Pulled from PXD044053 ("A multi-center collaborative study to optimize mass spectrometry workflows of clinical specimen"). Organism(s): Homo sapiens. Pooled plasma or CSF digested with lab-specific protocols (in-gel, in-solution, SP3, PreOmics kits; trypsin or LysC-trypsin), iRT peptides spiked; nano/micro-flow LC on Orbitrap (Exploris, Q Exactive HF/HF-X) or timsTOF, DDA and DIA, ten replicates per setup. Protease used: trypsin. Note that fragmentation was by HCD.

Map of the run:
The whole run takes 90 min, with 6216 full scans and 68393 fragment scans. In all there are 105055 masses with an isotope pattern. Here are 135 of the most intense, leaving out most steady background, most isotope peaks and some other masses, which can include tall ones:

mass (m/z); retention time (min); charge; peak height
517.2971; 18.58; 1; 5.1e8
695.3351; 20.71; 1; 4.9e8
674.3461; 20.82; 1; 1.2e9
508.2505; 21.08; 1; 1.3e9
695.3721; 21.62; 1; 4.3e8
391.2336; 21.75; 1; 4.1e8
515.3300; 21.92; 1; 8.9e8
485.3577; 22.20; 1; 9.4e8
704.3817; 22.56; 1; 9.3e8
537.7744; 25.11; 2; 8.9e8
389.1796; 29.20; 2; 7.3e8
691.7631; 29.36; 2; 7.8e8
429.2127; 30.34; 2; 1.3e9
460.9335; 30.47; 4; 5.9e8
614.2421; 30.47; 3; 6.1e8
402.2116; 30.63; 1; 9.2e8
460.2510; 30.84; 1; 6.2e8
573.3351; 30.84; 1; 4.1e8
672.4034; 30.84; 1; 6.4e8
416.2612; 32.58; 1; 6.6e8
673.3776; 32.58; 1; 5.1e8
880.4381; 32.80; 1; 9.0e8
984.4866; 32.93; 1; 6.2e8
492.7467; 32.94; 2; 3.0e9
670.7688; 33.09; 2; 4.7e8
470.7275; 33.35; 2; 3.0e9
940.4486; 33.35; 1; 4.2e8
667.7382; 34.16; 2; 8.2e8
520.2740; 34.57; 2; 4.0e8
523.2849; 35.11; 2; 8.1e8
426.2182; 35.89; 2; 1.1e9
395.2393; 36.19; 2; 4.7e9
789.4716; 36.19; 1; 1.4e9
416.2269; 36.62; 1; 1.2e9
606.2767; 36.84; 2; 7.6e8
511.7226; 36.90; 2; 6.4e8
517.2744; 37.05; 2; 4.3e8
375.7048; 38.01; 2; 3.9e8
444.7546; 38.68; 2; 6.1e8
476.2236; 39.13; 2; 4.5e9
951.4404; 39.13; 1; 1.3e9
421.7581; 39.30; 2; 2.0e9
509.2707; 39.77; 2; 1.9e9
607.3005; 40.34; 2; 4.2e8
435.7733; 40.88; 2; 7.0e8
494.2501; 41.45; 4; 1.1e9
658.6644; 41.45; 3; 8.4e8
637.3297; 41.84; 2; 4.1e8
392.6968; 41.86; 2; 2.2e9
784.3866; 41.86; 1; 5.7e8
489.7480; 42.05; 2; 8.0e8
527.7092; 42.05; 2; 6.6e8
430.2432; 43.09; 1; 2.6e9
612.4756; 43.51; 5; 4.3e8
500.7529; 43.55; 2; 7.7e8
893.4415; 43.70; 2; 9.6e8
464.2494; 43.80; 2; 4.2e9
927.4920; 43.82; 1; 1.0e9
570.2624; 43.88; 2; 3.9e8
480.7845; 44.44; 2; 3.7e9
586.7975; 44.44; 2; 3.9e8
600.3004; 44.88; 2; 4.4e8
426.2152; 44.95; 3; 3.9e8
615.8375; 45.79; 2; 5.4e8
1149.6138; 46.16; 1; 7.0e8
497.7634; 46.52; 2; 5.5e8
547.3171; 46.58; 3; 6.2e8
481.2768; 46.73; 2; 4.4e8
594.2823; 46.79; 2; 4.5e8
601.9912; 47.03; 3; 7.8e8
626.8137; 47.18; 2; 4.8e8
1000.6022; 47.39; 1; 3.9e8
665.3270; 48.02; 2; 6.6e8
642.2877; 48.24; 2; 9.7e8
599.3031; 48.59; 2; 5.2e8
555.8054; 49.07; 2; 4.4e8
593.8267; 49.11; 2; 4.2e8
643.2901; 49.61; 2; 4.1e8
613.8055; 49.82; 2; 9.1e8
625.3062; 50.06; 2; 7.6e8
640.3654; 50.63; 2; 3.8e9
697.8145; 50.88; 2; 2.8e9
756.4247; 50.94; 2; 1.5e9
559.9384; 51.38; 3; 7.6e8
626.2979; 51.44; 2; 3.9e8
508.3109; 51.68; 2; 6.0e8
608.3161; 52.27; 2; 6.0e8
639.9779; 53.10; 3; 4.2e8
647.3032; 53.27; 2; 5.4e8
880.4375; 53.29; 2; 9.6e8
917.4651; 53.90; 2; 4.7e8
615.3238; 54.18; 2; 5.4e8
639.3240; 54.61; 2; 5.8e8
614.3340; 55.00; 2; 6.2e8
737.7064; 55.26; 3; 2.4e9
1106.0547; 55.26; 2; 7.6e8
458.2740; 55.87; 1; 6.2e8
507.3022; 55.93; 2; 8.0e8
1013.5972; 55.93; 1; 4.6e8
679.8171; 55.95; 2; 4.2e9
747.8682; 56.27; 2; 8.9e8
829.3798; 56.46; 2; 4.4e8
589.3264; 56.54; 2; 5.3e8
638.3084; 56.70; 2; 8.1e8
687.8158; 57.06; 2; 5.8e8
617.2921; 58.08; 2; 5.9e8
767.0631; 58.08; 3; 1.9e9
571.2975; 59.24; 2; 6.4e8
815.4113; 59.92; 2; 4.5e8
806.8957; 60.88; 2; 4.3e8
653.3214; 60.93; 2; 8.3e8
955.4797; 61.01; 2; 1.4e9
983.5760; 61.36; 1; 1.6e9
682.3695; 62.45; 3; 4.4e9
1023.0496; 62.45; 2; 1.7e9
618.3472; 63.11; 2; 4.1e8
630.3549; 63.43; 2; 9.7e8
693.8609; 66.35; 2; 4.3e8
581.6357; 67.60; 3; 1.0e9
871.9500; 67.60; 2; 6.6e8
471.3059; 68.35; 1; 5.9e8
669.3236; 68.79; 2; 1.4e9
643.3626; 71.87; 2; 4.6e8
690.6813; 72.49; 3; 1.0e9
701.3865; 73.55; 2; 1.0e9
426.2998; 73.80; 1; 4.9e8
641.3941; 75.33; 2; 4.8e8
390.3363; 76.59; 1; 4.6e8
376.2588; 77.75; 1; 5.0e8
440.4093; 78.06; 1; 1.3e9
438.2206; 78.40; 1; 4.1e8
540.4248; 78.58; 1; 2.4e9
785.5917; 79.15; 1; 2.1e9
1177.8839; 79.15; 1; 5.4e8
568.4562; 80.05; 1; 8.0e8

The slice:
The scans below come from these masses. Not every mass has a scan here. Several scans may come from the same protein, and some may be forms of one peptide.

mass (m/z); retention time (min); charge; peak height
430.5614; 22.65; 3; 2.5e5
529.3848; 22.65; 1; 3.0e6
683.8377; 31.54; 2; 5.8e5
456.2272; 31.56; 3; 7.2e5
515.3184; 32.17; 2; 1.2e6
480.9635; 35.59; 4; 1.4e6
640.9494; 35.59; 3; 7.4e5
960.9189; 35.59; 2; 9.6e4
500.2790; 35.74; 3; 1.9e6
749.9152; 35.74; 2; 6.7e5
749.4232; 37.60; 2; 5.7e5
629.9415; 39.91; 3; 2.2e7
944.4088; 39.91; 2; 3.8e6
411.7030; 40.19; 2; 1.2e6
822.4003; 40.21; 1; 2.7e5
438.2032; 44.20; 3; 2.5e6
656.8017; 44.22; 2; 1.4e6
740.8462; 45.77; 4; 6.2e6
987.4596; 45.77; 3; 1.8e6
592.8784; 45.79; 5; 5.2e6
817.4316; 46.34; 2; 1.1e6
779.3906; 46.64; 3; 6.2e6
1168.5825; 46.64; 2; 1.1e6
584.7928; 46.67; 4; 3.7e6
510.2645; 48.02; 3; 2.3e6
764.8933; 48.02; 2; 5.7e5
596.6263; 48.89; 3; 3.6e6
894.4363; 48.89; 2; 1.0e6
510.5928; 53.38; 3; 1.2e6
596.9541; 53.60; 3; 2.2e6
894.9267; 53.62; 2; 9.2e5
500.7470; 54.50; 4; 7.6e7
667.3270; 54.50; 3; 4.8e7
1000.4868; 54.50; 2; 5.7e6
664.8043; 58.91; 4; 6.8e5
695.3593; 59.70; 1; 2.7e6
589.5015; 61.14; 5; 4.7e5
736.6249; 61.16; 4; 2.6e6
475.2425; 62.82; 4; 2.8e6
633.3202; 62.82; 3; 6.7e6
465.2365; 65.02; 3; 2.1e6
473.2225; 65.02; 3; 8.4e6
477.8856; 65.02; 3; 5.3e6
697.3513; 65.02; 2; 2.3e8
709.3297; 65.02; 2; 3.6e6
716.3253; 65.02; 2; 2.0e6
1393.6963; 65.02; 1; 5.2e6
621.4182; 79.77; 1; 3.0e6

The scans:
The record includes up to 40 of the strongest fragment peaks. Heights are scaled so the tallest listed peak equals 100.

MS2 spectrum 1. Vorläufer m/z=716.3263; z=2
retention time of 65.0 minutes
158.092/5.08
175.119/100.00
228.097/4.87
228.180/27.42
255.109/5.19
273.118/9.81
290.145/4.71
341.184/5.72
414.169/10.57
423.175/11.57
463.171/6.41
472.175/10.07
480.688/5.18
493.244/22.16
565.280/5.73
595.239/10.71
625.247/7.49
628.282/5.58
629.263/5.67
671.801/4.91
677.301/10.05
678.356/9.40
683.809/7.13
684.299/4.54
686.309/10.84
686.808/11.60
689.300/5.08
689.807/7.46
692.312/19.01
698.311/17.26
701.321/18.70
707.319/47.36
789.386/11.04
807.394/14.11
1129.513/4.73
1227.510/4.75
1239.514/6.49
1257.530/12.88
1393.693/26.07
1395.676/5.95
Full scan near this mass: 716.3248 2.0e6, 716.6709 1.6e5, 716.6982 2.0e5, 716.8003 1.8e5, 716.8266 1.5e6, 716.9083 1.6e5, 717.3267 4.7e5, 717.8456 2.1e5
Peak labels: y1 +R at 175.119; y2 +D at 290.145; y5 +LFQ at 678.356; y6 +E at 807.394; y7^2 +D[Cation:Ca] at 480.688; b6 at 625.247; b11 at 1257.530; y1-NH3 at 158.092; y2-NH3 at 273.118; y6-H2O at 789.386; y7-NH3^2 at 472.175; y10-H2O^2 at 628.282; y11-H2O^2 at 671.801; b3-H2O at 228.097; b4-H2O at 341.184; b11-H2O at 1239.514; precursor-H2O^2 at 707.319
Rank 1: ASSIIDELFQDR, carrying a calcium ion in place of two protons (+37.947 Da) at an undetermined site (90%)
From: Clusterin (CLU, P10909)

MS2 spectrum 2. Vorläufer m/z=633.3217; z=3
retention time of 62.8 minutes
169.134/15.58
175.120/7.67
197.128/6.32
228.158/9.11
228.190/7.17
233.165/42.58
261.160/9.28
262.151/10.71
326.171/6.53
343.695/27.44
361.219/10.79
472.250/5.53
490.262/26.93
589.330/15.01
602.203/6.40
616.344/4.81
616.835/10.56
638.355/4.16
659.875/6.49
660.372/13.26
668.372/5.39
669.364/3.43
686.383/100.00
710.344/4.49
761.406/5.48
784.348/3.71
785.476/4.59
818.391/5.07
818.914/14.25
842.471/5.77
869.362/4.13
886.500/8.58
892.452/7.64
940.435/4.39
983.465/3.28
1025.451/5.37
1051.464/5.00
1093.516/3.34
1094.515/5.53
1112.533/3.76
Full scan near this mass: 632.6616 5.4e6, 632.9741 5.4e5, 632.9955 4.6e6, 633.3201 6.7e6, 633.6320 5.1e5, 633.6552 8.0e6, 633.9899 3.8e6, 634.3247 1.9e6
Peak labels: y1 +R at 175.120; y2 +S at 262.151; y3 +V at 361.219; y4 +E at 490.262; y5 +V at 589.330; y6 +P at 686.383; y6^2 at 343.695; y8 +TV at 886.500; b2 +LF at 261.160; b5 +DSD[Cation:Al] at 602.203; y4-H2O at 472.250; y6-H2O at 668.372; a2 at 233.165; int. VP-CO at 169.134; int. VP at 197.128; int. PVE at 326.171
Rank 1: LFDSDPITVTVPVEVSR with an aluminium ion in place of three protons (+23.958 Da) (unlocalised) (90%)
From: Clusterin (CLU, P10909)

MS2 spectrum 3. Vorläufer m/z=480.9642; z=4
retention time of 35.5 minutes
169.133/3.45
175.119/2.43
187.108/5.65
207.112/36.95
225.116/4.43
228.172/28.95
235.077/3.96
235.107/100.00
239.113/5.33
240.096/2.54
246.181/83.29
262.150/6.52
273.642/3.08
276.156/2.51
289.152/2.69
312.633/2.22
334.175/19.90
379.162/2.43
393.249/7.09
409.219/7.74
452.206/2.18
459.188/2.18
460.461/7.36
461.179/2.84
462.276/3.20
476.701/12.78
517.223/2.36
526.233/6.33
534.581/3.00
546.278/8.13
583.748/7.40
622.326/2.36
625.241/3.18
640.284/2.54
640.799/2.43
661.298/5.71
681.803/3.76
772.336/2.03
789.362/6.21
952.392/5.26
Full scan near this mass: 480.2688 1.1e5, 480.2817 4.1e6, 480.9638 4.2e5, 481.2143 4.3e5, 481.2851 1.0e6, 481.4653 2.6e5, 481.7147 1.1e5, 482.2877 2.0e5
Peak labels: y1 +R at 175.119; y2 +S at 262.150; y3 +F at 409.219; y4 +H at 546.278; y4^2 at 273.642; y5 +D at 661.298; y6 +Q at 789.362; y7 +M[Dioxidation] at 952.392; y7^2 at 476.701; y8^2 +V at 526.233; y9^2 +D at 583.748; y10^2 +L at 640.284; y6-NH3 at 772.336; y8-H2O^2 at 517.223; b2-H2O at 239.113; b2-NH3 at 240.096; b5-NH3 at 625.241; b5-H2O^2 at 312.633
Rank 1: QQTHM[Oxidation]LDVM[Dioxidation]QDHFSR (85%)
From: Clusterin (CLU, P10909)

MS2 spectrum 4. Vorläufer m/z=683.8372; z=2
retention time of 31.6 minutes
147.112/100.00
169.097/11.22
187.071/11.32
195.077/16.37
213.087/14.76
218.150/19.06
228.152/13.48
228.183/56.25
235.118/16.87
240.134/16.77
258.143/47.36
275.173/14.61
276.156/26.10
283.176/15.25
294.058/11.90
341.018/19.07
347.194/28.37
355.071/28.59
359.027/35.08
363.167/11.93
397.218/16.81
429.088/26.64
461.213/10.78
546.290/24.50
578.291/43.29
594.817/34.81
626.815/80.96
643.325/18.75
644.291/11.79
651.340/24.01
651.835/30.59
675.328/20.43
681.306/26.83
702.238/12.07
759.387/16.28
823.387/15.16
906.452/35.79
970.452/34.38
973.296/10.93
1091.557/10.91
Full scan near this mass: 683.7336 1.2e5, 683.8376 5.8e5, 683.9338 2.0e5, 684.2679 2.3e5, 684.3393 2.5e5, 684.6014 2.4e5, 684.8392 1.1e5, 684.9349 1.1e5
Peak labels: y1 +K at 147.112; y2 +E at 276.156; y3 +A at 347.194; y7 at 823.387; y8 +F at 970.452; y9^2 +K[Carbamidomethyl] at 578.291; y10^2 +P at 626.815; b3 +NPK[Carbamidomethyl] at 397.218; b7^2 at 461.213; y2-H2O at 258.143; y7-CH4SO at 759.387; y8-CH4SO at 906.452; y9-CH4SO^2 at 546.290; y10-CH4SO^2 at 594.817; b2-NH3 at 195.077; precursor-CH4SO^2 at 651.835; precursor-NH3^2 at 675.328; int. PK[Carbamidomethyl] at 283.176
Rank 1: NPK[Carbamidomethyl]FM[Oxidation]ETVAEK (90%)
From: Clusterin (CLU, P10909)

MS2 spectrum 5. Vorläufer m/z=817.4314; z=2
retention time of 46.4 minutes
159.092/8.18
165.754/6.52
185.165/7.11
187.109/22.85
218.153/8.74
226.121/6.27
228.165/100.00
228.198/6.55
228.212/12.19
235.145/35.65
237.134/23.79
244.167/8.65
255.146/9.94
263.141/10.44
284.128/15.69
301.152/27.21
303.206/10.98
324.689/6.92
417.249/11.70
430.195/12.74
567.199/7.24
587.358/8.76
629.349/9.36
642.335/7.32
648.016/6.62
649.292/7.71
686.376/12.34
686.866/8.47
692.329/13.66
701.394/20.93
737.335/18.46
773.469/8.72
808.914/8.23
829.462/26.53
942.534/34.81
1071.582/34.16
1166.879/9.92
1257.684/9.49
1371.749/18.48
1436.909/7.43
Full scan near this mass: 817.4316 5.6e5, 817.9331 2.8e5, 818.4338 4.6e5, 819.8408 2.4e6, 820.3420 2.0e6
Peak labels: y3 +GVK at 303.206; y4 +N at 417.249; y6 +AV at 587.358; y7 +N at 701.394; y8 +Q at 829.462; y9 +I at 942.534; y10 +E at 1071.582; y11 +K[Carboxymethyl] at 1257.684; y11^2 at 629.349; y12 +N at 1371.749; y12^2 at 686.376; b2 +YV at 263.141; b5 +NK[Carboxymethyl]E at 692.329; a2 at 235.145; precursor-NH3^2 at 808.914; int. NK[Carboxymethyl] at 301.152; int. NK[Carboxymethyl]E at 430.195
Rank 1: YVNK[Carboxymethyl]EIQNAVNGVK (75%)
From: Clusterin (CLU, P10909), if the peptide is right

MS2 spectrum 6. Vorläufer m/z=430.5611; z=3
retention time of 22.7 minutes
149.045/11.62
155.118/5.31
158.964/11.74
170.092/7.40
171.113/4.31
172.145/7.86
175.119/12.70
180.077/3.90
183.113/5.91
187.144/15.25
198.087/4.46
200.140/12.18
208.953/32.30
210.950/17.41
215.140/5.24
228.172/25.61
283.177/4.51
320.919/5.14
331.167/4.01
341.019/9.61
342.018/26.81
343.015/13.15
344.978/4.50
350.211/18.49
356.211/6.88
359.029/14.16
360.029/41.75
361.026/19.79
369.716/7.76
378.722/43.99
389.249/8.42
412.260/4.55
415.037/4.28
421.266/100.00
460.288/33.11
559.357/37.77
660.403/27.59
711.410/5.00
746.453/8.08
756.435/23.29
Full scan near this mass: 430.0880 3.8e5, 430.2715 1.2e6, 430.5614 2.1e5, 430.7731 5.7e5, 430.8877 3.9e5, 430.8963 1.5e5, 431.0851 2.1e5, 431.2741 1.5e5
Peak labels: none made
Rank 1: no confident match

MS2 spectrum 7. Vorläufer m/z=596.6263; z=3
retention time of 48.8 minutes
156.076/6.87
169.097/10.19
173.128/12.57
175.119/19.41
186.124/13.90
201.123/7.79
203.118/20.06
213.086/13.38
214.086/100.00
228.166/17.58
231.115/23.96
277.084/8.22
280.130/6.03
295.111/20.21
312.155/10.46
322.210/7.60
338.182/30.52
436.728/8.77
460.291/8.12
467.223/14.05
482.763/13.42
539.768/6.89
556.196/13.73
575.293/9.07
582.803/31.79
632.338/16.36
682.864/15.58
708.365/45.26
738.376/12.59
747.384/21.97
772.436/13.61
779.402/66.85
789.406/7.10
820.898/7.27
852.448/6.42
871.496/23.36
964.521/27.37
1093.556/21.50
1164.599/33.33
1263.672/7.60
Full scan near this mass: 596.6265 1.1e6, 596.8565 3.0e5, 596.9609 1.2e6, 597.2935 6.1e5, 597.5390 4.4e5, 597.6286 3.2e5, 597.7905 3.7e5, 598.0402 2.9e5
Peak labels: y1 +R at 175.119; y2 +Y at 338.182; y3 +E at 467.223; y5 +LQ at 708.365; y6 +A at 779.402; y7 +K[Carbamidomethyl] at 964.521; y7^2 at 482.763; y8 +E at 1093.556; y9 +A at 1164.599; y9^2 at 582.803; y10 +V at 1263.672; y10^2 at 632.338; y11^2 +T at 682.864; y12^2 +E at 747.384; y13^2 +M[Oxidation] at 820.898; b2 +FM[Oxidation] at 295.111; y12-H2O^2 at 738.376; precursor-CH4SO^3 at 575.293; int. TV-CO at 173.128; int. TV at 201.123; int. M[Oxidation]E at 277.084
Rank 1: FM[Oxidation]ETVAEK[Carbamidomethyl]ALQEYR (90%)
From: Clusterin (CLU, P10909)

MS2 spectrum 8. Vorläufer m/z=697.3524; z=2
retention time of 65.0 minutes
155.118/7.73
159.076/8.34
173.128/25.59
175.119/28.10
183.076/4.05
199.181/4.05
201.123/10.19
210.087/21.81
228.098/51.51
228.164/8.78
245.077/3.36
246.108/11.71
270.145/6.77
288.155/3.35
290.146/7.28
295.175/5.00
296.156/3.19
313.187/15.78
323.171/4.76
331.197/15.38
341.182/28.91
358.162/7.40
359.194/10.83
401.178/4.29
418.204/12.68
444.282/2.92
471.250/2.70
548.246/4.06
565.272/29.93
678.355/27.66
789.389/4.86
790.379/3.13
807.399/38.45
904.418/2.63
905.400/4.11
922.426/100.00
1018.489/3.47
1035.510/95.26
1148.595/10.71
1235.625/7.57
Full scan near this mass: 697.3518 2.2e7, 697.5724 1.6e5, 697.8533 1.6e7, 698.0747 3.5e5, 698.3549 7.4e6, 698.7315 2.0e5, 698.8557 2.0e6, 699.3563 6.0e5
Against scan 1, the neutral mass is about 37.95 Da lighter. The peaks in common include scan 1's y1, y2, y5 and y6.
Peak labels: y1 +R at 175.119; y2 +D at 290.146; y3 +Q at 418.204; y4 +F at 565.272; y5 +L at 678.355; y6 +E at 807.399; y7 +D at 922.426; y8 +I at 1035.510; y9 +I at 1148.595; y10 +S at 1235.625; b2 +AS at 159.076; b3 +S at 246.108; b4 +I at 359.194; y3-NH3 at 401.178; y4-NH3 at 548.246; y6-H2O at 789.389; y6-NH3 at 790.379; y7-H2O at 904.418; y7-NH3 at 905.400; y8-NH3 at 1018.489; b3-H2O at 228.098; b4-H2O at 341.182; a4 at 331.197; int. SI-CO at 173.128; int. SI at 201.123; int. DE at 245.077; int. SSI-H2O at 270.145; int. SSI at 288.155; int. IDE at 358.162
Rank 1: ASSIIDELFQDR (99%)
From: Clusterin (CLU, P10909)

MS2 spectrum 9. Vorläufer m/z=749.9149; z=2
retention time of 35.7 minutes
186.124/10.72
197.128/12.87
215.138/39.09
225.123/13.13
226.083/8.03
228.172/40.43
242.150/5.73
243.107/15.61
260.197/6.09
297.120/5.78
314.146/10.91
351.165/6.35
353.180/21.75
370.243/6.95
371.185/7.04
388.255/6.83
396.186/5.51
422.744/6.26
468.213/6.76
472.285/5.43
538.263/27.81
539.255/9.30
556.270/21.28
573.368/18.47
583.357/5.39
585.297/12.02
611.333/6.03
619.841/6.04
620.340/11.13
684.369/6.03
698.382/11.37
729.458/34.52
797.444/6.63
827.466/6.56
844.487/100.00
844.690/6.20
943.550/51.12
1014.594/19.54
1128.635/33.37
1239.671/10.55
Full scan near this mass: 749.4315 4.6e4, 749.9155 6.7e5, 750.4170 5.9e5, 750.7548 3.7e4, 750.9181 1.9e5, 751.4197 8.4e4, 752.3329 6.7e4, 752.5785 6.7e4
Peak labels: y2 +IK at 260.197; y3 +Q at 388.255; y7 at 844.487; y7^2 at 422.744; y8 +V at 943.550; y8^2 at 472.285; y9 +A at 1014.594; y10 +N at 1128.635; b5 at 556.270; y3-H2O at 370.243; y7-NH3 at 827.466; y11-NH3 at 1239.671; y11-NH3^2 at 620.340; b2-H2O at 225.123; b3-H2O at 353.180; b4-NH3 at 468.213; b5-H2O at 538.263; a2 at 215.138; int. IQ at 242.150; int. QN at 243.107; int. QNA at 314.146
Rank 1: EIQNAVNGVK[Carboxymethyl]QIK (70%)
From: Clusterin (CLU, P10909), if the peptide is right

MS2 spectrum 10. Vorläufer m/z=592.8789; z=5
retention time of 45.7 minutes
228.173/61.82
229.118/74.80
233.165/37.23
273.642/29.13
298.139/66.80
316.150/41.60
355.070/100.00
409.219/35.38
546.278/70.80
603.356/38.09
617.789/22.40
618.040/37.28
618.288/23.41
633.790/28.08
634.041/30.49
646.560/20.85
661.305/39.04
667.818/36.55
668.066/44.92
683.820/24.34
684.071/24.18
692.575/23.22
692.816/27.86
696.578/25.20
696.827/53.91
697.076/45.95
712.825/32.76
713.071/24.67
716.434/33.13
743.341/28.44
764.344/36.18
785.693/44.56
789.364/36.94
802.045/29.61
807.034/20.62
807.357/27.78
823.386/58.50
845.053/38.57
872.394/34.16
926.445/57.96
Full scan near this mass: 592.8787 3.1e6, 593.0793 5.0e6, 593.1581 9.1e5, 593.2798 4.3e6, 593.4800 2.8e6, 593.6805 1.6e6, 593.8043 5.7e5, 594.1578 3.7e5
Relative to scan 3, this peptide measures about 1039.53 Da heavier. The peaks in common include that scan's y3, y4, y4^2, y5 and y6.
Peak labels: y3 +FSR at 409.219; y4 +H at 546.278; y4^2 at 273.642; y5 +D at 661.305; y6 +Q at 789.364; b2 +ID at 229.118; b3 +S at 316.150; b3-H2O at 298.139
Rank 1: IDSLLENDRQQTHM[Oxidation]LDVM[Oxidation]QDHFSR (90%)
From: Clusterin (CLU, P10909)

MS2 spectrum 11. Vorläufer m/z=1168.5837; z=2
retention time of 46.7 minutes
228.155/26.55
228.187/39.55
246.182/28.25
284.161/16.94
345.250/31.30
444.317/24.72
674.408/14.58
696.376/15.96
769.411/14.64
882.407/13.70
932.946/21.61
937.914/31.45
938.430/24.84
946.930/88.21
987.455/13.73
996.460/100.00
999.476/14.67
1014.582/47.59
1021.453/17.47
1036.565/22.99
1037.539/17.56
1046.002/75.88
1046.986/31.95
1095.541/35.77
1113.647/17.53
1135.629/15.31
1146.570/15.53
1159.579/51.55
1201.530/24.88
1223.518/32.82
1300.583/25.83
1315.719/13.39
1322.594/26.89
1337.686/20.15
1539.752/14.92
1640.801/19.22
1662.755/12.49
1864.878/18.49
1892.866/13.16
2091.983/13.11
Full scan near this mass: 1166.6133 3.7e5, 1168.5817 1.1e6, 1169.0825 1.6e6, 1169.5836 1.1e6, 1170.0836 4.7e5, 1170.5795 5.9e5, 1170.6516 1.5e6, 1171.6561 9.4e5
Peak labels: y2 +VK at 246.182; y3 +V at 345.250; y4 +V at 444.317; y6 +TE at 674.408; y10 at 1014.582; y11 +V at 1113.647; y13 +SD[Cation:Na] at 1337.686; y15 +SD at 1539.752; y16 +T at 1640.801; y18 +SH at 1864.878; y18^2 at 932.946; b7 at 696.376; b10 +TSD at 999.476; b12 +SD[Cation:Na] at 1223.518; b13 +V at 1322.594; b17 at 1662.755; b18^2 +T at 882.407; b19 +E at 1892.866; b19^2 at 946.930; b20^2 +V at 996.460; b21^2 +V at 1046.002; b22^2 +V at 1095.541; b3-H2O at 284.161; b19-H2O^2 at 937.914; b20-H2O^2 at 987.455; precursor-H2O^2 at 1159.579
Rank 1: VTTVASHTSDSDVPSGVTEVVVK with a sodium ion in place of a proton (+21.982 Da); the site is not settled (90%)
From: Clusterin (CLU, P10909)

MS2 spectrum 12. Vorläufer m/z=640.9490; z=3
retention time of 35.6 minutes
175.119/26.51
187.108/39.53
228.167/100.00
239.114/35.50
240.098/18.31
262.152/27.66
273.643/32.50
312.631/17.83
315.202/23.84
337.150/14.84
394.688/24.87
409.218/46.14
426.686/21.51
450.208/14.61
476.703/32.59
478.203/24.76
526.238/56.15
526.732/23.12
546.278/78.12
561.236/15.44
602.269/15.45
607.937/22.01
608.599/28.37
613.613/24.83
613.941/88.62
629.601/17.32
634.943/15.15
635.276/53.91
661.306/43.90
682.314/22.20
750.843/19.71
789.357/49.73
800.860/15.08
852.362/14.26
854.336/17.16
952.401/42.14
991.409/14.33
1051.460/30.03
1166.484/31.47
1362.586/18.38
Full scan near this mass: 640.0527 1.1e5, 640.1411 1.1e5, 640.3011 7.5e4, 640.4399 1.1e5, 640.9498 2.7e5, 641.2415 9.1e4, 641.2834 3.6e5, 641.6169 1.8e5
The same neutral mass as scan 3, in a different charge state and at about the same time. Shared peaks include that scan's y3, y4, y4^2, y5, y6, y7, y7^2 and y8^2.
Peak labels: y1 +R at 175.119; y2 +S at 262.152; y3 +F at 409.218; y4 +H at 546.278; y4^2 at 273.643; y5 +D at 661.306; y6 +Q at 789.357; y7 +M[Dioxidation] at 952.401; y7^2 at 476.703; y8 +V at 1051.460; y8^2 at 526.238; y9 +D at 1166.484; b2-H2O at 239.114; b2-NH3 at 240.098; b4-NH3 at 478.203; b5-H2O^2 at 312.631; b7-H2O at 852.362; b7-H2O^2 at 426.686; precursor-H2O^3 at 634.943; precursor-NH3^3 at 635.276
Rank 1: QQTHM[Oxidation]LDVM[Dioxidation]QDHFSR (90%)
From: Clusterin (CLU, P10909)

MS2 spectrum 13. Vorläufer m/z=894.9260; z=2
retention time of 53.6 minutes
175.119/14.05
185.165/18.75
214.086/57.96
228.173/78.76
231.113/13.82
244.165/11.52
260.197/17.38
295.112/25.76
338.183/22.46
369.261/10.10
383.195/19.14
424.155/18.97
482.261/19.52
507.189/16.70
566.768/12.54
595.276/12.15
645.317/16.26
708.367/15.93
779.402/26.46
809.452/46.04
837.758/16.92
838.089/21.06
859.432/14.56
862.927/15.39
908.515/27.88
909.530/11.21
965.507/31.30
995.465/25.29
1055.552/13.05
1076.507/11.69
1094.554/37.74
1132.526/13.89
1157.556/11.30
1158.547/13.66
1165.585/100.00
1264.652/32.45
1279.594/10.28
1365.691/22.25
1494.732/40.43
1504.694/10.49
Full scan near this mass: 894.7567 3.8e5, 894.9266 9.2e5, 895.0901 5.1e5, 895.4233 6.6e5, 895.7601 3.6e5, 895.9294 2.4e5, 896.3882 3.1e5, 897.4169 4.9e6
Against scan 7, the neutral mass is about 0.98 Da heavier. The peaks in common include that scan's b2, y1, y2, y5 and y6. Shifted by that mass: scan 7's y7 to 965.507, y8 to 1094.554, y9 to 1165.585, y10 to 1264.652.
Peak labels: y1 +R at 175.119; y2 +Y at 338.183; y4 +QE at 595.276; y5 +L at 708.367; y6 +A at 779.402; y7 +K[Carboxymethyl] at 965.507; y8 +E at 1094.554; y9 +A at 1165.585; y10 +V at 1264.652; y11 +T at 1365.691; y12 +E at 1494.732; b2 +FM[Oxidation] at 295.112; b3 +E at 424.155; b2-CH4SO at 231.113; b4-H2O at 507.189; precursor-CH4SO^2 at 862.927
Rank 1: FM[Oxidation]ETVAEK[Carboxymethyl]ALQEYR (75%)
From: Clusterin (CLU, P10909), if the peptide is right

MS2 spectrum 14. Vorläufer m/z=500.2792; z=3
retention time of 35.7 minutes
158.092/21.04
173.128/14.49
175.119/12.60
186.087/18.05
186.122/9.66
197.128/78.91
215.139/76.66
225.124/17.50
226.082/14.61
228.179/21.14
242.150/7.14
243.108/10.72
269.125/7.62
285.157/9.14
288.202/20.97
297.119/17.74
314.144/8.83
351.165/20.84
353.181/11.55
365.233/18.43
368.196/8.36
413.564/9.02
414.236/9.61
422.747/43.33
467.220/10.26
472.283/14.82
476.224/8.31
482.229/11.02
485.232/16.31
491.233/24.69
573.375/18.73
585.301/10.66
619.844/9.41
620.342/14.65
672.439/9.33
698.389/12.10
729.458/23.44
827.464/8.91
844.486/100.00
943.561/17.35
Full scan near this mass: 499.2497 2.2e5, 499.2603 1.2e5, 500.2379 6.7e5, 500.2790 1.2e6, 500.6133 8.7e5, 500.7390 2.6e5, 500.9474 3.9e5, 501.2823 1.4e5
Peak labels: none made
Rank 1: none found

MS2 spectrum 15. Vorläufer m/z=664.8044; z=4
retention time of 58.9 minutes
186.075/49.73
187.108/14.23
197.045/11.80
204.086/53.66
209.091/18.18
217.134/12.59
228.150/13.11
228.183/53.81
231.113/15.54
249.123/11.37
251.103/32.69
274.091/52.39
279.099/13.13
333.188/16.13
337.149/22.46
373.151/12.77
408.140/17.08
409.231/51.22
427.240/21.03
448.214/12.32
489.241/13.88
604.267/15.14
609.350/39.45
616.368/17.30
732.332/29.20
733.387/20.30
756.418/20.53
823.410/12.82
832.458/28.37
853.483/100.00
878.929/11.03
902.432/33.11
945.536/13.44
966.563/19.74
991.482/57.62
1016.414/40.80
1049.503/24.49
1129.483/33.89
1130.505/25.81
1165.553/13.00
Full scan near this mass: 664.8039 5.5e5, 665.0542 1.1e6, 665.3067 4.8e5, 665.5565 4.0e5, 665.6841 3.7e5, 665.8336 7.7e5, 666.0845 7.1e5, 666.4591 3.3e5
Peak labels: none made
Rank 1: none found

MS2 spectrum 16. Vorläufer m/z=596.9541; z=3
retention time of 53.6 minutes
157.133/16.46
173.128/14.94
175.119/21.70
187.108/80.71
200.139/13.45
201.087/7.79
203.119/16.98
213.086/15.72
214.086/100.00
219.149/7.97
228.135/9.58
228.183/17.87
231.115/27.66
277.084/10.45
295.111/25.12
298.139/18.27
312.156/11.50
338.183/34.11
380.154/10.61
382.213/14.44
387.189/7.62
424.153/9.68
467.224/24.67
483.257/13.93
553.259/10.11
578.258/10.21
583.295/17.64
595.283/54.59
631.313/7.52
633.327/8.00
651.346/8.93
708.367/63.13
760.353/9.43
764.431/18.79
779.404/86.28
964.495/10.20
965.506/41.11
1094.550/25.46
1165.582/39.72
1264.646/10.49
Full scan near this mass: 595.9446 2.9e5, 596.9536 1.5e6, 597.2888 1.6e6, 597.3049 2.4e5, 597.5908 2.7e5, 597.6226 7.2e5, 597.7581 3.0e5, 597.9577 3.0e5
Against scan 7, the neutral mass is about 0.98 Da heavier. Recurring here: scan 7's b2, y1, y2, y3, y5 and y6. Moved by the same mass, divided by the ion's charge: scan 7's y7 to 965.506, y7^2 to 483.257, y8 to 1094.550, y9 to 1165.582, y9^2 to 583.295.
Peak labels: y1 +R at 175.119; y2 +Y at 338.183; y3 +E at 467.224; y4 +Q at 595.283; y5 +L at 708.367; y6 +A at 779.404; y7 +K[Carboxymethyl] at 965.506; y7^2 at 483.257; y8 +E at 1094.550; y9 +A at 1165.582; y9^2 at 583.295; y10 +V at 1264.646; b2 +FM[Oxidation] at 295.111; b3 +E at 424.153; y4-NH3 at 578.258; b7-CH4SO at 760.353; int. AE at 201.087; int. M[Oxidation]E at 277.084; int. AEK[Carboxymethyl] at 387.189
Rank 1: FM[Oxidation]ETVAEK[Carboxymethyl]ALQEYR (75%)
From: Clusterin (CLU, P10909), if the peptide is right

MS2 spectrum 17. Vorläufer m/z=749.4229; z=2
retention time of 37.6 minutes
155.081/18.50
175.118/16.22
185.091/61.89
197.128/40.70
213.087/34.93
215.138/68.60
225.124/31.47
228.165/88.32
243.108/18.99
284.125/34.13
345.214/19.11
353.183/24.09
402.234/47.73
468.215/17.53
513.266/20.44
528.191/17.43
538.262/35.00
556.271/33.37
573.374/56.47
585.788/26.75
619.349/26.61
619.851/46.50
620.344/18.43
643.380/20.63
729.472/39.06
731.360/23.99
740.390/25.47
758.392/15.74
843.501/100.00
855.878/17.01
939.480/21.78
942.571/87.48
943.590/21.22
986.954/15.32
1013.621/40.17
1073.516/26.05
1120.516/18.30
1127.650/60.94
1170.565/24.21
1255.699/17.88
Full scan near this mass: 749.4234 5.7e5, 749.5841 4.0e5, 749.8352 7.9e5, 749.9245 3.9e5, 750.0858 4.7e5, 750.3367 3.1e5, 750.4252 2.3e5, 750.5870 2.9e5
Peak labels: y4 at 573.374; y6 +GV at 729.472; y7 +N at 843.501; y8 +V at 942.571; y9 +A at 1013.621; y10 +N at 1127.650; y11 +Q at 1255.699; b5 at 556.271; y11-NH3^2 at 619.851; b2-H2O at 225.124; b3-H2O at 353.183; b4-NH3 at 468.215; b5-H2O at 538.262; a2 at 215.138; int. QN at 243.108
Rank 1: EIQNAVNGVK[Carbamidomethyl]QIK (70%)
From: Clusterin (CLU, P10909), if the peptide is right

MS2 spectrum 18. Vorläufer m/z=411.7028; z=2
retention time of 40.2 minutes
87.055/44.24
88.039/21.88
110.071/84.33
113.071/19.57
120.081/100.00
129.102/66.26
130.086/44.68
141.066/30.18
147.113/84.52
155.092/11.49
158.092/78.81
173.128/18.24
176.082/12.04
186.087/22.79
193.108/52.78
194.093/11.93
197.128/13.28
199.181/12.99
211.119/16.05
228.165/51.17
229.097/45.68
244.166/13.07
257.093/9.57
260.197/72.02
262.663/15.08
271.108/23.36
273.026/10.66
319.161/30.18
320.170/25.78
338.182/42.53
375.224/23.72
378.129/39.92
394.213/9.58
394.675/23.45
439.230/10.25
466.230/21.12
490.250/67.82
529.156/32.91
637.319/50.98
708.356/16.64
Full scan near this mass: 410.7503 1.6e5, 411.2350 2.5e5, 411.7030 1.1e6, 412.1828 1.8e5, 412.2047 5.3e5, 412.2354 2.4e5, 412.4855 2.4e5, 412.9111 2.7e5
Peak labels: y1 +K at 147.113; y2 +L at 260.197; y3 +D at 375.224; y4 +D at 490.250; y5 +F at 637.319; y5^2 at 319.161; y6 +A at 708.356; b2 +NA at 186.087; y1-H2O at 129.102; y1-NH3 at 130.086; a1 at 87.055; a2 at 158.092; int. FDD at 378.129; D immonium at 88.039; F immonium at 120.081
Rank 1: NAFDDLK (99%)
From: Leucine-rich repeat-containing protein 4B (LRRC4B, Q9NT99)

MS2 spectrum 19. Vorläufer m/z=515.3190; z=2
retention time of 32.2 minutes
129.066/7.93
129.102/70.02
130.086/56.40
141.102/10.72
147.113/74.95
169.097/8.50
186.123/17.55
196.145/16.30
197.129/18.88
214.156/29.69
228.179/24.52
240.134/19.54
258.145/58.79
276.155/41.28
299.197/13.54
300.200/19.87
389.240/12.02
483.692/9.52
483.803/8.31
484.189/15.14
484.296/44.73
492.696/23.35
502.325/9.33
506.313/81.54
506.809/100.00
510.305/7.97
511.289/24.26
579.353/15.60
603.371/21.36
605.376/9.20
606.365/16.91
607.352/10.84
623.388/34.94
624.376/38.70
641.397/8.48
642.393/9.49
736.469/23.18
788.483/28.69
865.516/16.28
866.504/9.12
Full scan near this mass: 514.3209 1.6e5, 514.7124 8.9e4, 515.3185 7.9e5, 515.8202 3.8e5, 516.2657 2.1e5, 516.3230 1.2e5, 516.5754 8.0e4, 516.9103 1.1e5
Peak labels: y1 +K at 147.113; y2 +E at 276.155; y3 +I at 389.240; y4 +L at 502.325; y5 +T at 603.371; y6 +K[Carbamidomethyl] at 788.483; b5 at 641.397; y1-H2O at 129.102; y1-NH3 at 130.086; y2-H2O at 258.145; b4-H2O at 510.305; b4-NH3 at 511.289; b5-H2O at 623.388; b5-NH3 at 624.376; b6-H2O at 736.469; b7-H2O at 865.516; b7-NH3 at 866.504; a2 at 214.156; precursor-H2O^2 at 506.313; precursor-NH3^2 at 506.809
Rank 1: QIK[Carbamidomethyl]TLIEK (90%)
From: Clusterin (CLU, P10909)

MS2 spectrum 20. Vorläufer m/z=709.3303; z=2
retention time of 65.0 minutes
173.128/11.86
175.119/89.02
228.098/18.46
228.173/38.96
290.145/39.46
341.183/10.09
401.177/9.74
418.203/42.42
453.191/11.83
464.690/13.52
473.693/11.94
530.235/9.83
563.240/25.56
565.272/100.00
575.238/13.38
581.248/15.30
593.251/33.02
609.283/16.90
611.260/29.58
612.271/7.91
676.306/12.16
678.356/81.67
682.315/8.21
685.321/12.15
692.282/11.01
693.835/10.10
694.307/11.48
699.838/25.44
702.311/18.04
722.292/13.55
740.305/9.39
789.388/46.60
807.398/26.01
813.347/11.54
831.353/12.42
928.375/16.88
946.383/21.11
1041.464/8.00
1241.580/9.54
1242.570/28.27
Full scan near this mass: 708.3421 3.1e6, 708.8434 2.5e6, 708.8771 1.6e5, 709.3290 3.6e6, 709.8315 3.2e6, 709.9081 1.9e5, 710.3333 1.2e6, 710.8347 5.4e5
Compared with scan 8, this peptide measures about 23.96 Da heavier. Shared peaks include scan 8's y1, y2, y3, y4, y5 and y6. Moved by the same mass: scan 8's y7 to 946.383.
Peak labels: y1 +R at 175.119; y2 +D at 290.145; y3 +Q at 418.203; y4 +F at 565.272; y5 +L at 678.356; y6 +E at 807.398; y7 +D[Cation:Al] at 946.383; y7^2 at 473.693; y8^2 +I at 530.235; b6 at 611.260; b7 +E at 740.305; y3-NH3 at 401.177; y6-H2O at 789.388; y7-H2O at 928.375; y7-H2O^2 at 464.690; y8-H2O at 1041.464; y10-H2O at 1241.580; b3-H2O at 228.098; b4-H2O at 341.183; b6-H2O at 593.251; b7-H2O at 722.292; int. SIID[Cation:Al] at 453.191
Rank 1: ASSIIDELFQDR and an aluminium ion in place of three protons (+23.958 Da), position not fixed by the fragments (90%)
From: Clusterin (CLU, P10909)

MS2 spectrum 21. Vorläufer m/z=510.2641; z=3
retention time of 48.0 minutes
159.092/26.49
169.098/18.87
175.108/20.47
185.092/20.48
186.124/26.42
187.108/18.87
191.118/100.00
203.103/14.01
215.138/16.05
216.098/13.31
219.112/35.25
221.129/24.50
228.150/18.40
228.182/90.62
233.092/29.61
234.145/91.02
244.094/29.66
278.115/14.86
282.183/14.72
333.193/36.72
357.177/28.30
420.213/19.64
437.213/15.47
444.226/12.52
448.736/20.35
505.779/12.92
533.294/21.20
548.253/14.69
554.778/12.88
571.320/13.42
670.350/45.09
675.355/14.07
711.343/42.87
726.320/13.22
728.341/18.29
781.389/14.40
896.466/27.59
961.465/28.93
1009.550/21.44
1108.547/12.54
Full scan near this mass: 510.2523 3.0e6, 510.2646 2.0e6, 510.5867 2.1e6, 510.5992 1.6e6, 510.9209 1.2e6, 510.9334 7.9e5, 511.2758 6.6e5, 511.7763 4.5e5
Peak labels: y2 +WK at 333.193; y5 +SYQ at 711.343; y6 +K[Carbamidomethyl] at 896.466; y6^2 at 448.736; y7 +L at 1009.550; b2 +YN at 278.115; y3-NH3 at 444.226; W immonium at 159.092
Rank 1: YNELLK[Carbamidomethyl]SYQWK (90%)
From: Clusterin (CLU, P10909)

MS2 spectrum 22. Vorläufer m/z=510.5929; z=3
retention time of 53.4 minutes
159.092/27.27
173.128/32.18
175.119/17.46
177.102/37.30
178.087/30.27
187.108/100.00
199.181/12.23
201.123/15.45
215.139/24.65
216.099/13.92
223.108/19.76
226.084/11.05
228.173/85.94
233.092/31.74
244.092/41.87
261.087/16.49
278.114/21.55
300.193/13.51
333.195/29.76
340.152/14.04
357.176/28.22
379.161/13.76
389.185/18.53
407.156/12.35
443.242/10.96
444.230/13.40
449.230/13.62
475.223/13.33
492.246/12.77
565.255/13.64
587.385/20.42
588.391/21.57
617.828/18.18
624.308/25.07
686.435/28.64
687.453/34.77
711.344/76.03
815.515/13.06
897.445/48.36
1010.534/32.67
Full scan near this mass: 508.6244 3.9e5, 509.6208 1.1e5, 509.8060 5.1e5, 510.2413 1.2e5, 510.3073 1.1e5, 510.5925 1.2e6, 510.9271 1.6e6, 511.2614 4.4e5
Relative to scan 21, the neutral mass is about 0.99 Da heavier. Shared peaks include that scan's b2, y2 and y5. Shifted by that mass, divided by the ion's charge: that scan's y6 to 897.445, y6^2 to 449.230, y7 to 1010.534.
Peak labels: y2 +WK at 333.195; y4 +YQ at 624.308; y5 +S at 711.344; y6 +K[Carboxymethyl] at 897.445; y6^2 at 449.230; y7 +L at 1010.534; b2 +YN at 278.114; b3 +E at 407.156; y3-H2O at 443.242; y3-NH3 at 444.230; y9-H2O^2 at 617.828; b2-NH3 at 261.087; a3 at 379.161; int. NEL at 357.176; W immonium at 159.092
Rank 1: YNELLK[Carboxymethyl]SYQWK (75%)
From: Clusterin (CLU, P10909), if the peptide is right

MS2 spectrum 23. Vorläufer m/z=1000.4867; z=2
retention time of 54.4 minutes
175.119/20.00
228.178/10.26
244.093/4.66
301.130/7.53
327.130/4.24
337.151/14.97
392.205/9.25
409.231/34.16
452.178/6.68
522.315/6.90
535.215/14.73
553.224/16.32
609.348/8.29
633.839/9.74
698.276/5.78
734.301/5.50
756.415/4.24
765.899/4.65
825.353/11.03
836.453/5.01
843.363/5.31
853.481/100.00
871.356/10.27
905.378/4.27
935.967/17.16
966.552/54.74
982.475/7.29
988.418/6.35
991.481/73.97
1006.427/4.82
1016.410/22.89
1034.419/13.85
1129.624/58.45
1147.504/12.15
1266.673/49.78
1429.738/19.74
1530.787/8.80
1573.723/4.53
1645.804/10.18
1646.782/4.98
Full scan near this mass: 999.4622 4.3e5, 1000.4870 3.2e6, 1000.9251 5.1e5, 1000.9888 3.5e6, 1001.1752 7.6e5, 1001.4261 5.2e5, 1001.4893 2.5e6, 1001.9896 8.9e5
Peak labels: y1 +R at 175.119; y3 +PH at 409.231; y4 +L at 522.315; y5 +S at 609.348; y6 +F at 756.415; y8 +LP at 966.552; y9 +Y at 1129.624; y10 +H at 1266.673; y10^2 at 633.839; y11 +Y at 1429.738; y12 +T at 1530.787; y12^2 at 765.899; y13 +D at 1645.804; y15^2 +PQ at 935.967; b6 at 734.301; b7 +H at 871.356; b8 +Y at 1034.419; b9 +L at 1147.504; y3-NH3 at 392.205; b3-H2O at 337.151; b4-H2O at 452.178; b5-H2O at 553.224; b8-H2O at 1016.410; b13-H2O at 1573.723; a7 at 843.363; a8 at 1006.427; precursor-H2O^2 at 991.481; int. QD at 244.093; int. YH at 301.130
Rank 1: EPQDTYHYLPFSLPHR (99%)
From: Clusterin (CLU, P10909)

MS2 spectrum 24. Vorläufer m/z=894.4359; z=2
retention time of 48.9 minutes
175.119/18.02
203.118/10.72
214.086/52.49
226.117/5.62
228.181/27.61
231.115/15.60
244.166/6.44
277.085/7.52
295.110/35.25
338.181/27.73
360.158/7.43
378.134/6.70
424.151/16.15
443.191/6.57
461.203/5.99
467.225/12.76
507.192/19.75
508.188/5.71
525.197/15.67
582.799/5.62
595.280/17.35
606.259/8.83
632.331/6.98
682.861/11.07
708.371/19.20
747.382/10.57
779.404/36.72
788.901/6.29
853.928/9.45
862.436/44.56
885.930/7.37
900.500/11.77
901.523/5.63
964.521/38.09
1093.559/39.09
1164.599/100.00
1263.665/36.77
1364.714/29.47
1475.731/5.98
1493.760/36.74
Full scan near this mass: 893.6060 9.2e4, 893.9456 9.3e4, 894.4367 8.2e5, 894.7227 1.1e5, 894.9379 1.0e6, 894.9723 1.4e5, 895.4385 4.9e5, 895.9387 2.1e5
Same neutral mass as scan 7, at another charge and at about the same time. The peaks in common include that scan's y7, y8, y9, y9^2, y10, y10^2, y11^2 and y12^2.
Peak labels: y1 +R at 175.119; y2 +Y at 338.181; y3 +E at 467.225; y4 +Q at 595.280; y5 +L at 708.371; y6 +A at 779.404; y7 +K[Carbamidomethyl] at 964.521; y8 +E at 1093.559; y9 +A at 1164.599; y9^2 at 582.799; y10 +V at 1263.665; y10^2 at 632.331; y11 +T at 1364.714; y11^2 at 682.861; y12 +E at 1493.760; y12^2 at 747.382; b2 +FM[Oxidation] at 295.110; b3 +E at 424.151; b4 +T at 525.197; y12-H2O at 1475.731; b4-CH4SO at 461.203; b4-H2O at 507.192; b5-H2O at 606.259; precursor-CH4SO^2 at 862.436; precursor-NH3^2 at 885.930; int. M[Oxidation]E at 277.085; int. M[Oxidation]ET at 378.134
Rank 1: FM[Oxidation]ETVAEK[Carbamidomethyl]ALQEYR (90%)
From: Clusterin (CLU, P10909)

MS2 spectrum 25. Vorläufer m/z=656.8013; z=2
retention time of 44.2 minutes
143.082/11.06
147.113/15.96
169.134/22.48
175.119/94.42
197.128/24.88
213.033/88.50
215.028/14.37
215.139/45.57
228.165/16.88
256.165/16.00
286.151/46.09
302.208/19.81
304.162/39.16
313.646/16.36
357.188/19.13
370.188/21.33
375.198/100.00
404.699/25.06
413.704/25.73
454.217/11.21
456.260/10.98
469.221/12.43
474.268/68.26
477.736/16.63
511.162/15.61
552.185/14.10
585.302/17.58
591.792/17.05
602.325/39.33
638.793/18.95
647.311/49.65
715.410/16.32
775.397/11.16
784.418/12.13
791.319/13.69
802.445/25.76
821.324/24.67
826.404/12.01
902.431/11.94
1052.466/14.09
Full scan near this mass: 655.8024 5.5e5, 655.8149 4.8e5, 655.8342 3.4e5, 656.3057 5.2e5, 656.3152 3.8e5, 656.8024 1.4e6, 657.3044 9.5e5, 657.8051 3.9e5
Peak labels: y1 +R at 175.119; y2 +E at 304.162; y3 +A at 375.198; y4 +V at 474.268; y5 +Q at 602.325; y6 +L at 715.410; y7 +S at 802.445; b4 at 511.162; y2-H2O at 286.151; y3-H2O at 357.188; y4-H2O at 456.260; y5-NH3 at 585.302; y9-H2O at 1052.466; b7-H2O at 821.324; a2 at 215.139
Rank 1: ELDESLQVAER with an aluminium ion in place of three protons (+23.958 Da) (unlocalised) (90%)
From: Clusterin (CLU, P10909)

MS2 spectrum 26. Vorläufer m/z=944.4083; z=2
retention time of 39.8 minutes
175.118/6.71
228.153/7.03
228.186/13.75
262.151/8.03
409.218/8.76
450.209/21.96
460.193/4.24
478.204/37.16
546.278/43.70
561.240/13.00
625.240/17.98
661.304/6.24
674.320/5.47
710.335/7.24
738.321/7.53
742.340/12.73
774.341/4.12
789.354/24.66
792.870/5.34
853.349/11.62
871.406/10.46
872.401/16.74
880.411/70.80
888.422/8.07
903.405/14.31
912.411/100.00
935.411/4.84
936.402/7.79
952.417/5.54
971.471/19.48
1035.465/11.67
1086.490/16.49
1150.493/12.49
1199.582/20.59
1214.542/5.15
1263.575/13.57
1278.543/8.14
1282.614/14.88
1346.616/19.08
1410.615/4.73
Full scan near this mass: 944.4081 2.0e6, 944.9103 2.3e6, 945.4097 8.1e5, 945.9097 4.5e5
Against scan 12, this peptide measures about 33.02 Da lighter. Recurring here: scan 12's y1, y2, y3, y4, y5 and y6.
Peak labels: y1 +R at 175.118; y2 +S at 262.151; y3 +F at 409.218; y4 +H at 546.278; y5 +D at 661.304; y6 +Q at 789.354; y7 +M[Oxidation] at 936.402; y8 +V at 1035.465; y9 +D at 1150.493; y10 +L at 1263.575; y11 +M[Oxidation] at 1410.615; y12^2 +H at 774.341; b4 at 478.204; b5 +M[Oxidation] at 625.240; b6 +L at 738.321; b7 +D at 853.349; b8 +V at 952.417; y7-CH4SO at 872.401; y8-CH4SO at 971.471; y9-CH4SO at 1086.490; y10-CH4SO at 1199.582; y11-CH4SO at 1346.616; y12-CH4SO^2 at 742.340; b4-H2O at 460.193; b5-CH4SO at 561.240; b6-CH4SO at 674.320; b8-CH4SO at 888.422; b11-CH4SO at 1278.543; a4 at 450.209; precursor-CH4SO^2 at 912.411
Rank 1: [Gln->pyro-Glu]-QQTHM[Oxidation]LDVM[Oxidation]QDHFSR (99%)
From: Clusterin (CLU, P10909)

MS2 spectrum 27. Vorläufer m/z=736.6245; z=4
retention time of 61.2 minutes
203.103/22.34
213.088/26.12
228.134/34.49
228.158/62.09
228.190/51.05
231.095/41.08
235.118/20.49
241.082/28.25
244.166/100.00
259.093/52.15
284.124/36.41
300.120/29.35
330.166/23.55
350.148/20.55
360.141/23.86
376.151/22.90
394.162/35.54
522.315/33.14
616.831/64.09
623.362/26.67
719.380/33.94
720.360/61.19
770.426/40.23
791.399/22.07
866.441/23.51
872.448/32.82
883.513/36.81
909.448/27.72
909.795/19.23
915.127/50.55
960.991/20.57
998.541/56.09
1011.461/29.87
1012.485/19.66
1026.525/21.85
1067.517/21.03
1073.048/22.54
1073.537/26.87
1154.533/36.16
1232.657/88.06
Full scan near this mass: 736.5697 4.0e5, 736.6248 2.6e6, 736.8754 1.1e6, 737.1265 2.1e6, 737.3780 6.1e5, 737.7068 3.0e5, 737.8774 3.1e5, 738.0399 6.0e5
Peak labels: y4 at 522.315; y5 +T at 623.362; y6 +F at 770.426; y7 +L at 883.513; y8 +D at 998.541; y10 +PH at 1232.657; y10^2 at 616.831; y16^2 at 960.991; y18^2 +SH at 1073.048; y20^3 +NL at 791.399; y23^3 +EEL at 915.127; b3 +SLE at 330.166; int. PHD at 350.148
Rank 1: SLEELNLSHNNLM[Oxidation]SLPHDLFTPLHR (90%)
From: Leucine-rich repeat-containing protein 4B (LRRC4B, Q9NT99)

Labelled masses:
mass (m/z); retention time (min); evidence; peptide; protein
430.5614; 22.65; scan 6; unlabelled; -
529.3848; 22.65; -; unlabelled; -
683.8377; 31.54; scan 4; NPK[Carbamidomethyl]FM[Oxidation]ETVAEK; CLU
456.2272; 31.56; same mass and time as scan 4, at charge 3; NPK[Carbamidomethyl]FM[Oxidation]ETVAEK; CLU
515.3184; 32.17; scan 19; QIK[Carbamidomethyl]TLIEK; CLU
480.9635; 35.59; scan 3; QQTHM[Oxidation]LDVM[Dioxidation]QDHFSR; CLU
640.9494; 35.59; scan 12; QQTHM[Oxidation]LDVM[Dioxidation]QDHFSR; CLU
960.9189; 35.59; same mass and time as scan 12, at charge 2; QQTHM[Oxidation]LDVM[Dioxidation]QDHFSR; CLU
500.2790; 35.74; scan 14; unlabelled; -
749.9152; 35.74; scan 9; EIQNAVNGVK[Carboxymethyl]QIK (uncertain); CLU, if the peptide is right
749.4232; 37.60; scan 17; EIQNAVNGVK[Carbamidomethyl]QIK (uncertain); CLU, if the peptide is right
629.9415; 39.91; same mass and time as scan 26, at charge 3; [Gln->pyro-Glu]-QQTHM[Oxidation]LDVM[Oxidation]QDHFSR; CLU
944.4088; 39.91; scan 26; [Gln->pyro-Glu]-QQTHM[Oxidation]LDVM[Oxidation]QDHFSR; CLU
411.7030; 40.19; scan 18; NAFDDLK; LRRC4B
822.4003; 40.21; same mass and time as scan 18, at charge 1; NAFDDLK; LRRC4B
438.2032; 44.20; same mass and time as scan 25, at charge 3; ELDESLQVAER, carrying an aluminium ion in place of three protons (+23.958 Da) at an undetermined site; CLU
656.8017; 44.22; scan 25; ELDESLQVAER, carrying an aluminium ion in place of three protons (+23.958 Da) at an undetermined site; CLU
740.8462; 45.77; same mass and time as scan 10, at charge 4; IDSLLENDRQQTHM[Oxidation]LDVM[Oxidation]QDHFSR; CLU
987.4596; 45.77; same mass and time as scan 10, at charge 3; IDSLLENDRQQTHM[Oxidation]LDVM[Oxidation]QDHFSR; CLU
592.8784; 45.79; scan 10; IDSLLENDRQQTHM[Oxidation]LDVM[Oxidation]QDHFSR; CLU
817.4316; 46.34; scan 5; YVNK[Carboxymethyl]EIQNAVNGVK (uncertain); CLU, if the peptide is right
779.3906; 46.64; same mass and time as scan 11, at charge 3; VTTVASHTSDSDVPSGVTEVVVK, carrying a sodium ion in place of a proton (+21.982 Da) at an undetermined site; CLU
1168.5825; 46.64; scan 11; VTTVASHTSDSDVPSGVTEVVVK plus a sodium ion in place of a proton (+21.982 Da), site not determined; CLU
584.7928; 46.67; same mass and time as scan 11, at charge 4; VTTVASHTSDSDVPSGVTEVVVK with a sodium ion in place of a proton (+21.982 Da) (unlocalised); CLU
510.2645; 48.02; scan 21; YNELLK[Carbamidomethyl]SYQWK; CLU
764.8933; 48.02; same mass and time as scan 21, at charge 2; YNELLK[Carbamidomethyl]SYQWK; CLU
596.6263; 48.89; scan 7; FM[Oxidation]ETVAEK[Carbamidomethyl]ALQEYR; CLU
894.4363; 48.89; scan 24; FM[Oxidation]ETVAEK[Carbamidomethyl]ALQEYR; CLU
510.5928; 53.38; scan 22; YNELLK[Carboxymethyl]SYQWK (uncertain); CLU, if the peptide is right
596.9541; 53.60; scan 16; FM[Oxidation]ETVAEK[Carboxymethyl]ALQEYR (uncertain); CLU, if the peptide is right
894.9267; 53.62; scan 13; FM[Oxidation]ETVAEK[Carboxymethyl]ALQEYR (uncertain); CLU, if the peptide is right
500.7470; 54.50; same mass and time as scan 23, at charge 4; EPQDTYHYLPFSLPHR; CLU
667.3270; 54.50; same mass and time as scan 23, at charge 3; EPQDTYHYLPFSLPHR; CLU
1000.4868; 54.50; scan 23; EPQDTYHYLPFSLPHR; CLU
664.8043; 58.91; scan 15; unlabelled; -
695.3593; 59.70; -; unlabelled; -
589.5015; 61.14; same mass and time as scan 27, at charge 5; SLEELNLSHNNLM[Oxidation]SLPHDLFTPLHR; LRRC4B
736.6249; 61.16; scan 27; SLEELNLSHNNLM[Oxidation]SLPHDLFTPLHR; LRRC4B
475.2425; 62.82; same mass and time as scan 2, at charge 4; LFDSDPITVTVPVEVSR, carrying an aluminium ion in place of three protons (+23.958 Da) at an undetermined site; CLU
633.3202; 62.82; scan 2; LFDSDPITVTVPVEVSR and an aluminium ion in place of three protons (+23.958 Da), position not fixed by the fragments; CLU
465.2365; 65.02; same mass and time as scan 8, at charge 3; ASSIIDELFQDR; CLU
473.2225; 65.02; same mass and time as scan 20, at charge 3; ASSIIDELFQDR + an aluminium ion in place of three protons (+23.958 Da) (site open); CLU
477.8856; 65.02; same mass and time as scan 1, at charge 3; ASSIIDELFQDR with a calcium ion in place of two protons (+37.947 Da); the site is not settled; CLU
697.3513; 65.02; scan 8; ASSIIDELFQDR; CLU
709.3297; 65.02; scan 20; ASSIIDELFQDR, carrying an aluminium ion in place of three protons (+23.958 Da) at an undetermined site; CLU
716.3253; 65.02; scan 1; ASSIIDELFQDR with a calcium ion in place of two protons (+37.947 Da); the site is not settled; CLU
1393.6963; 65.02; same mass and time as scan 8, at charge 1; ASSIIDELFQDR; CLU
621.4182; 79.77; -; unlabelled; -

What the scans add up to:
- Scans 1, 2, 3, 4, 7, 8, 10, 11, 12, 19, 20, 21, 23, 24, 25 and 26: 11 peptides of Clusterin (CLU, P10909). These scans cover residues 55-62, 159-194, 199-214, 326-336, 341-351, 386-425 and 427-443 of its 449 residues. Scans 5, 9, 13, 16, 17 and 22 may belong here too.
- Scans 18 and 27: 2 peptides of Leucine-rich repeat-containing protein 4B (LRRC4B, Q9NT99). These scans cover residues 271-302 of its 713 residues.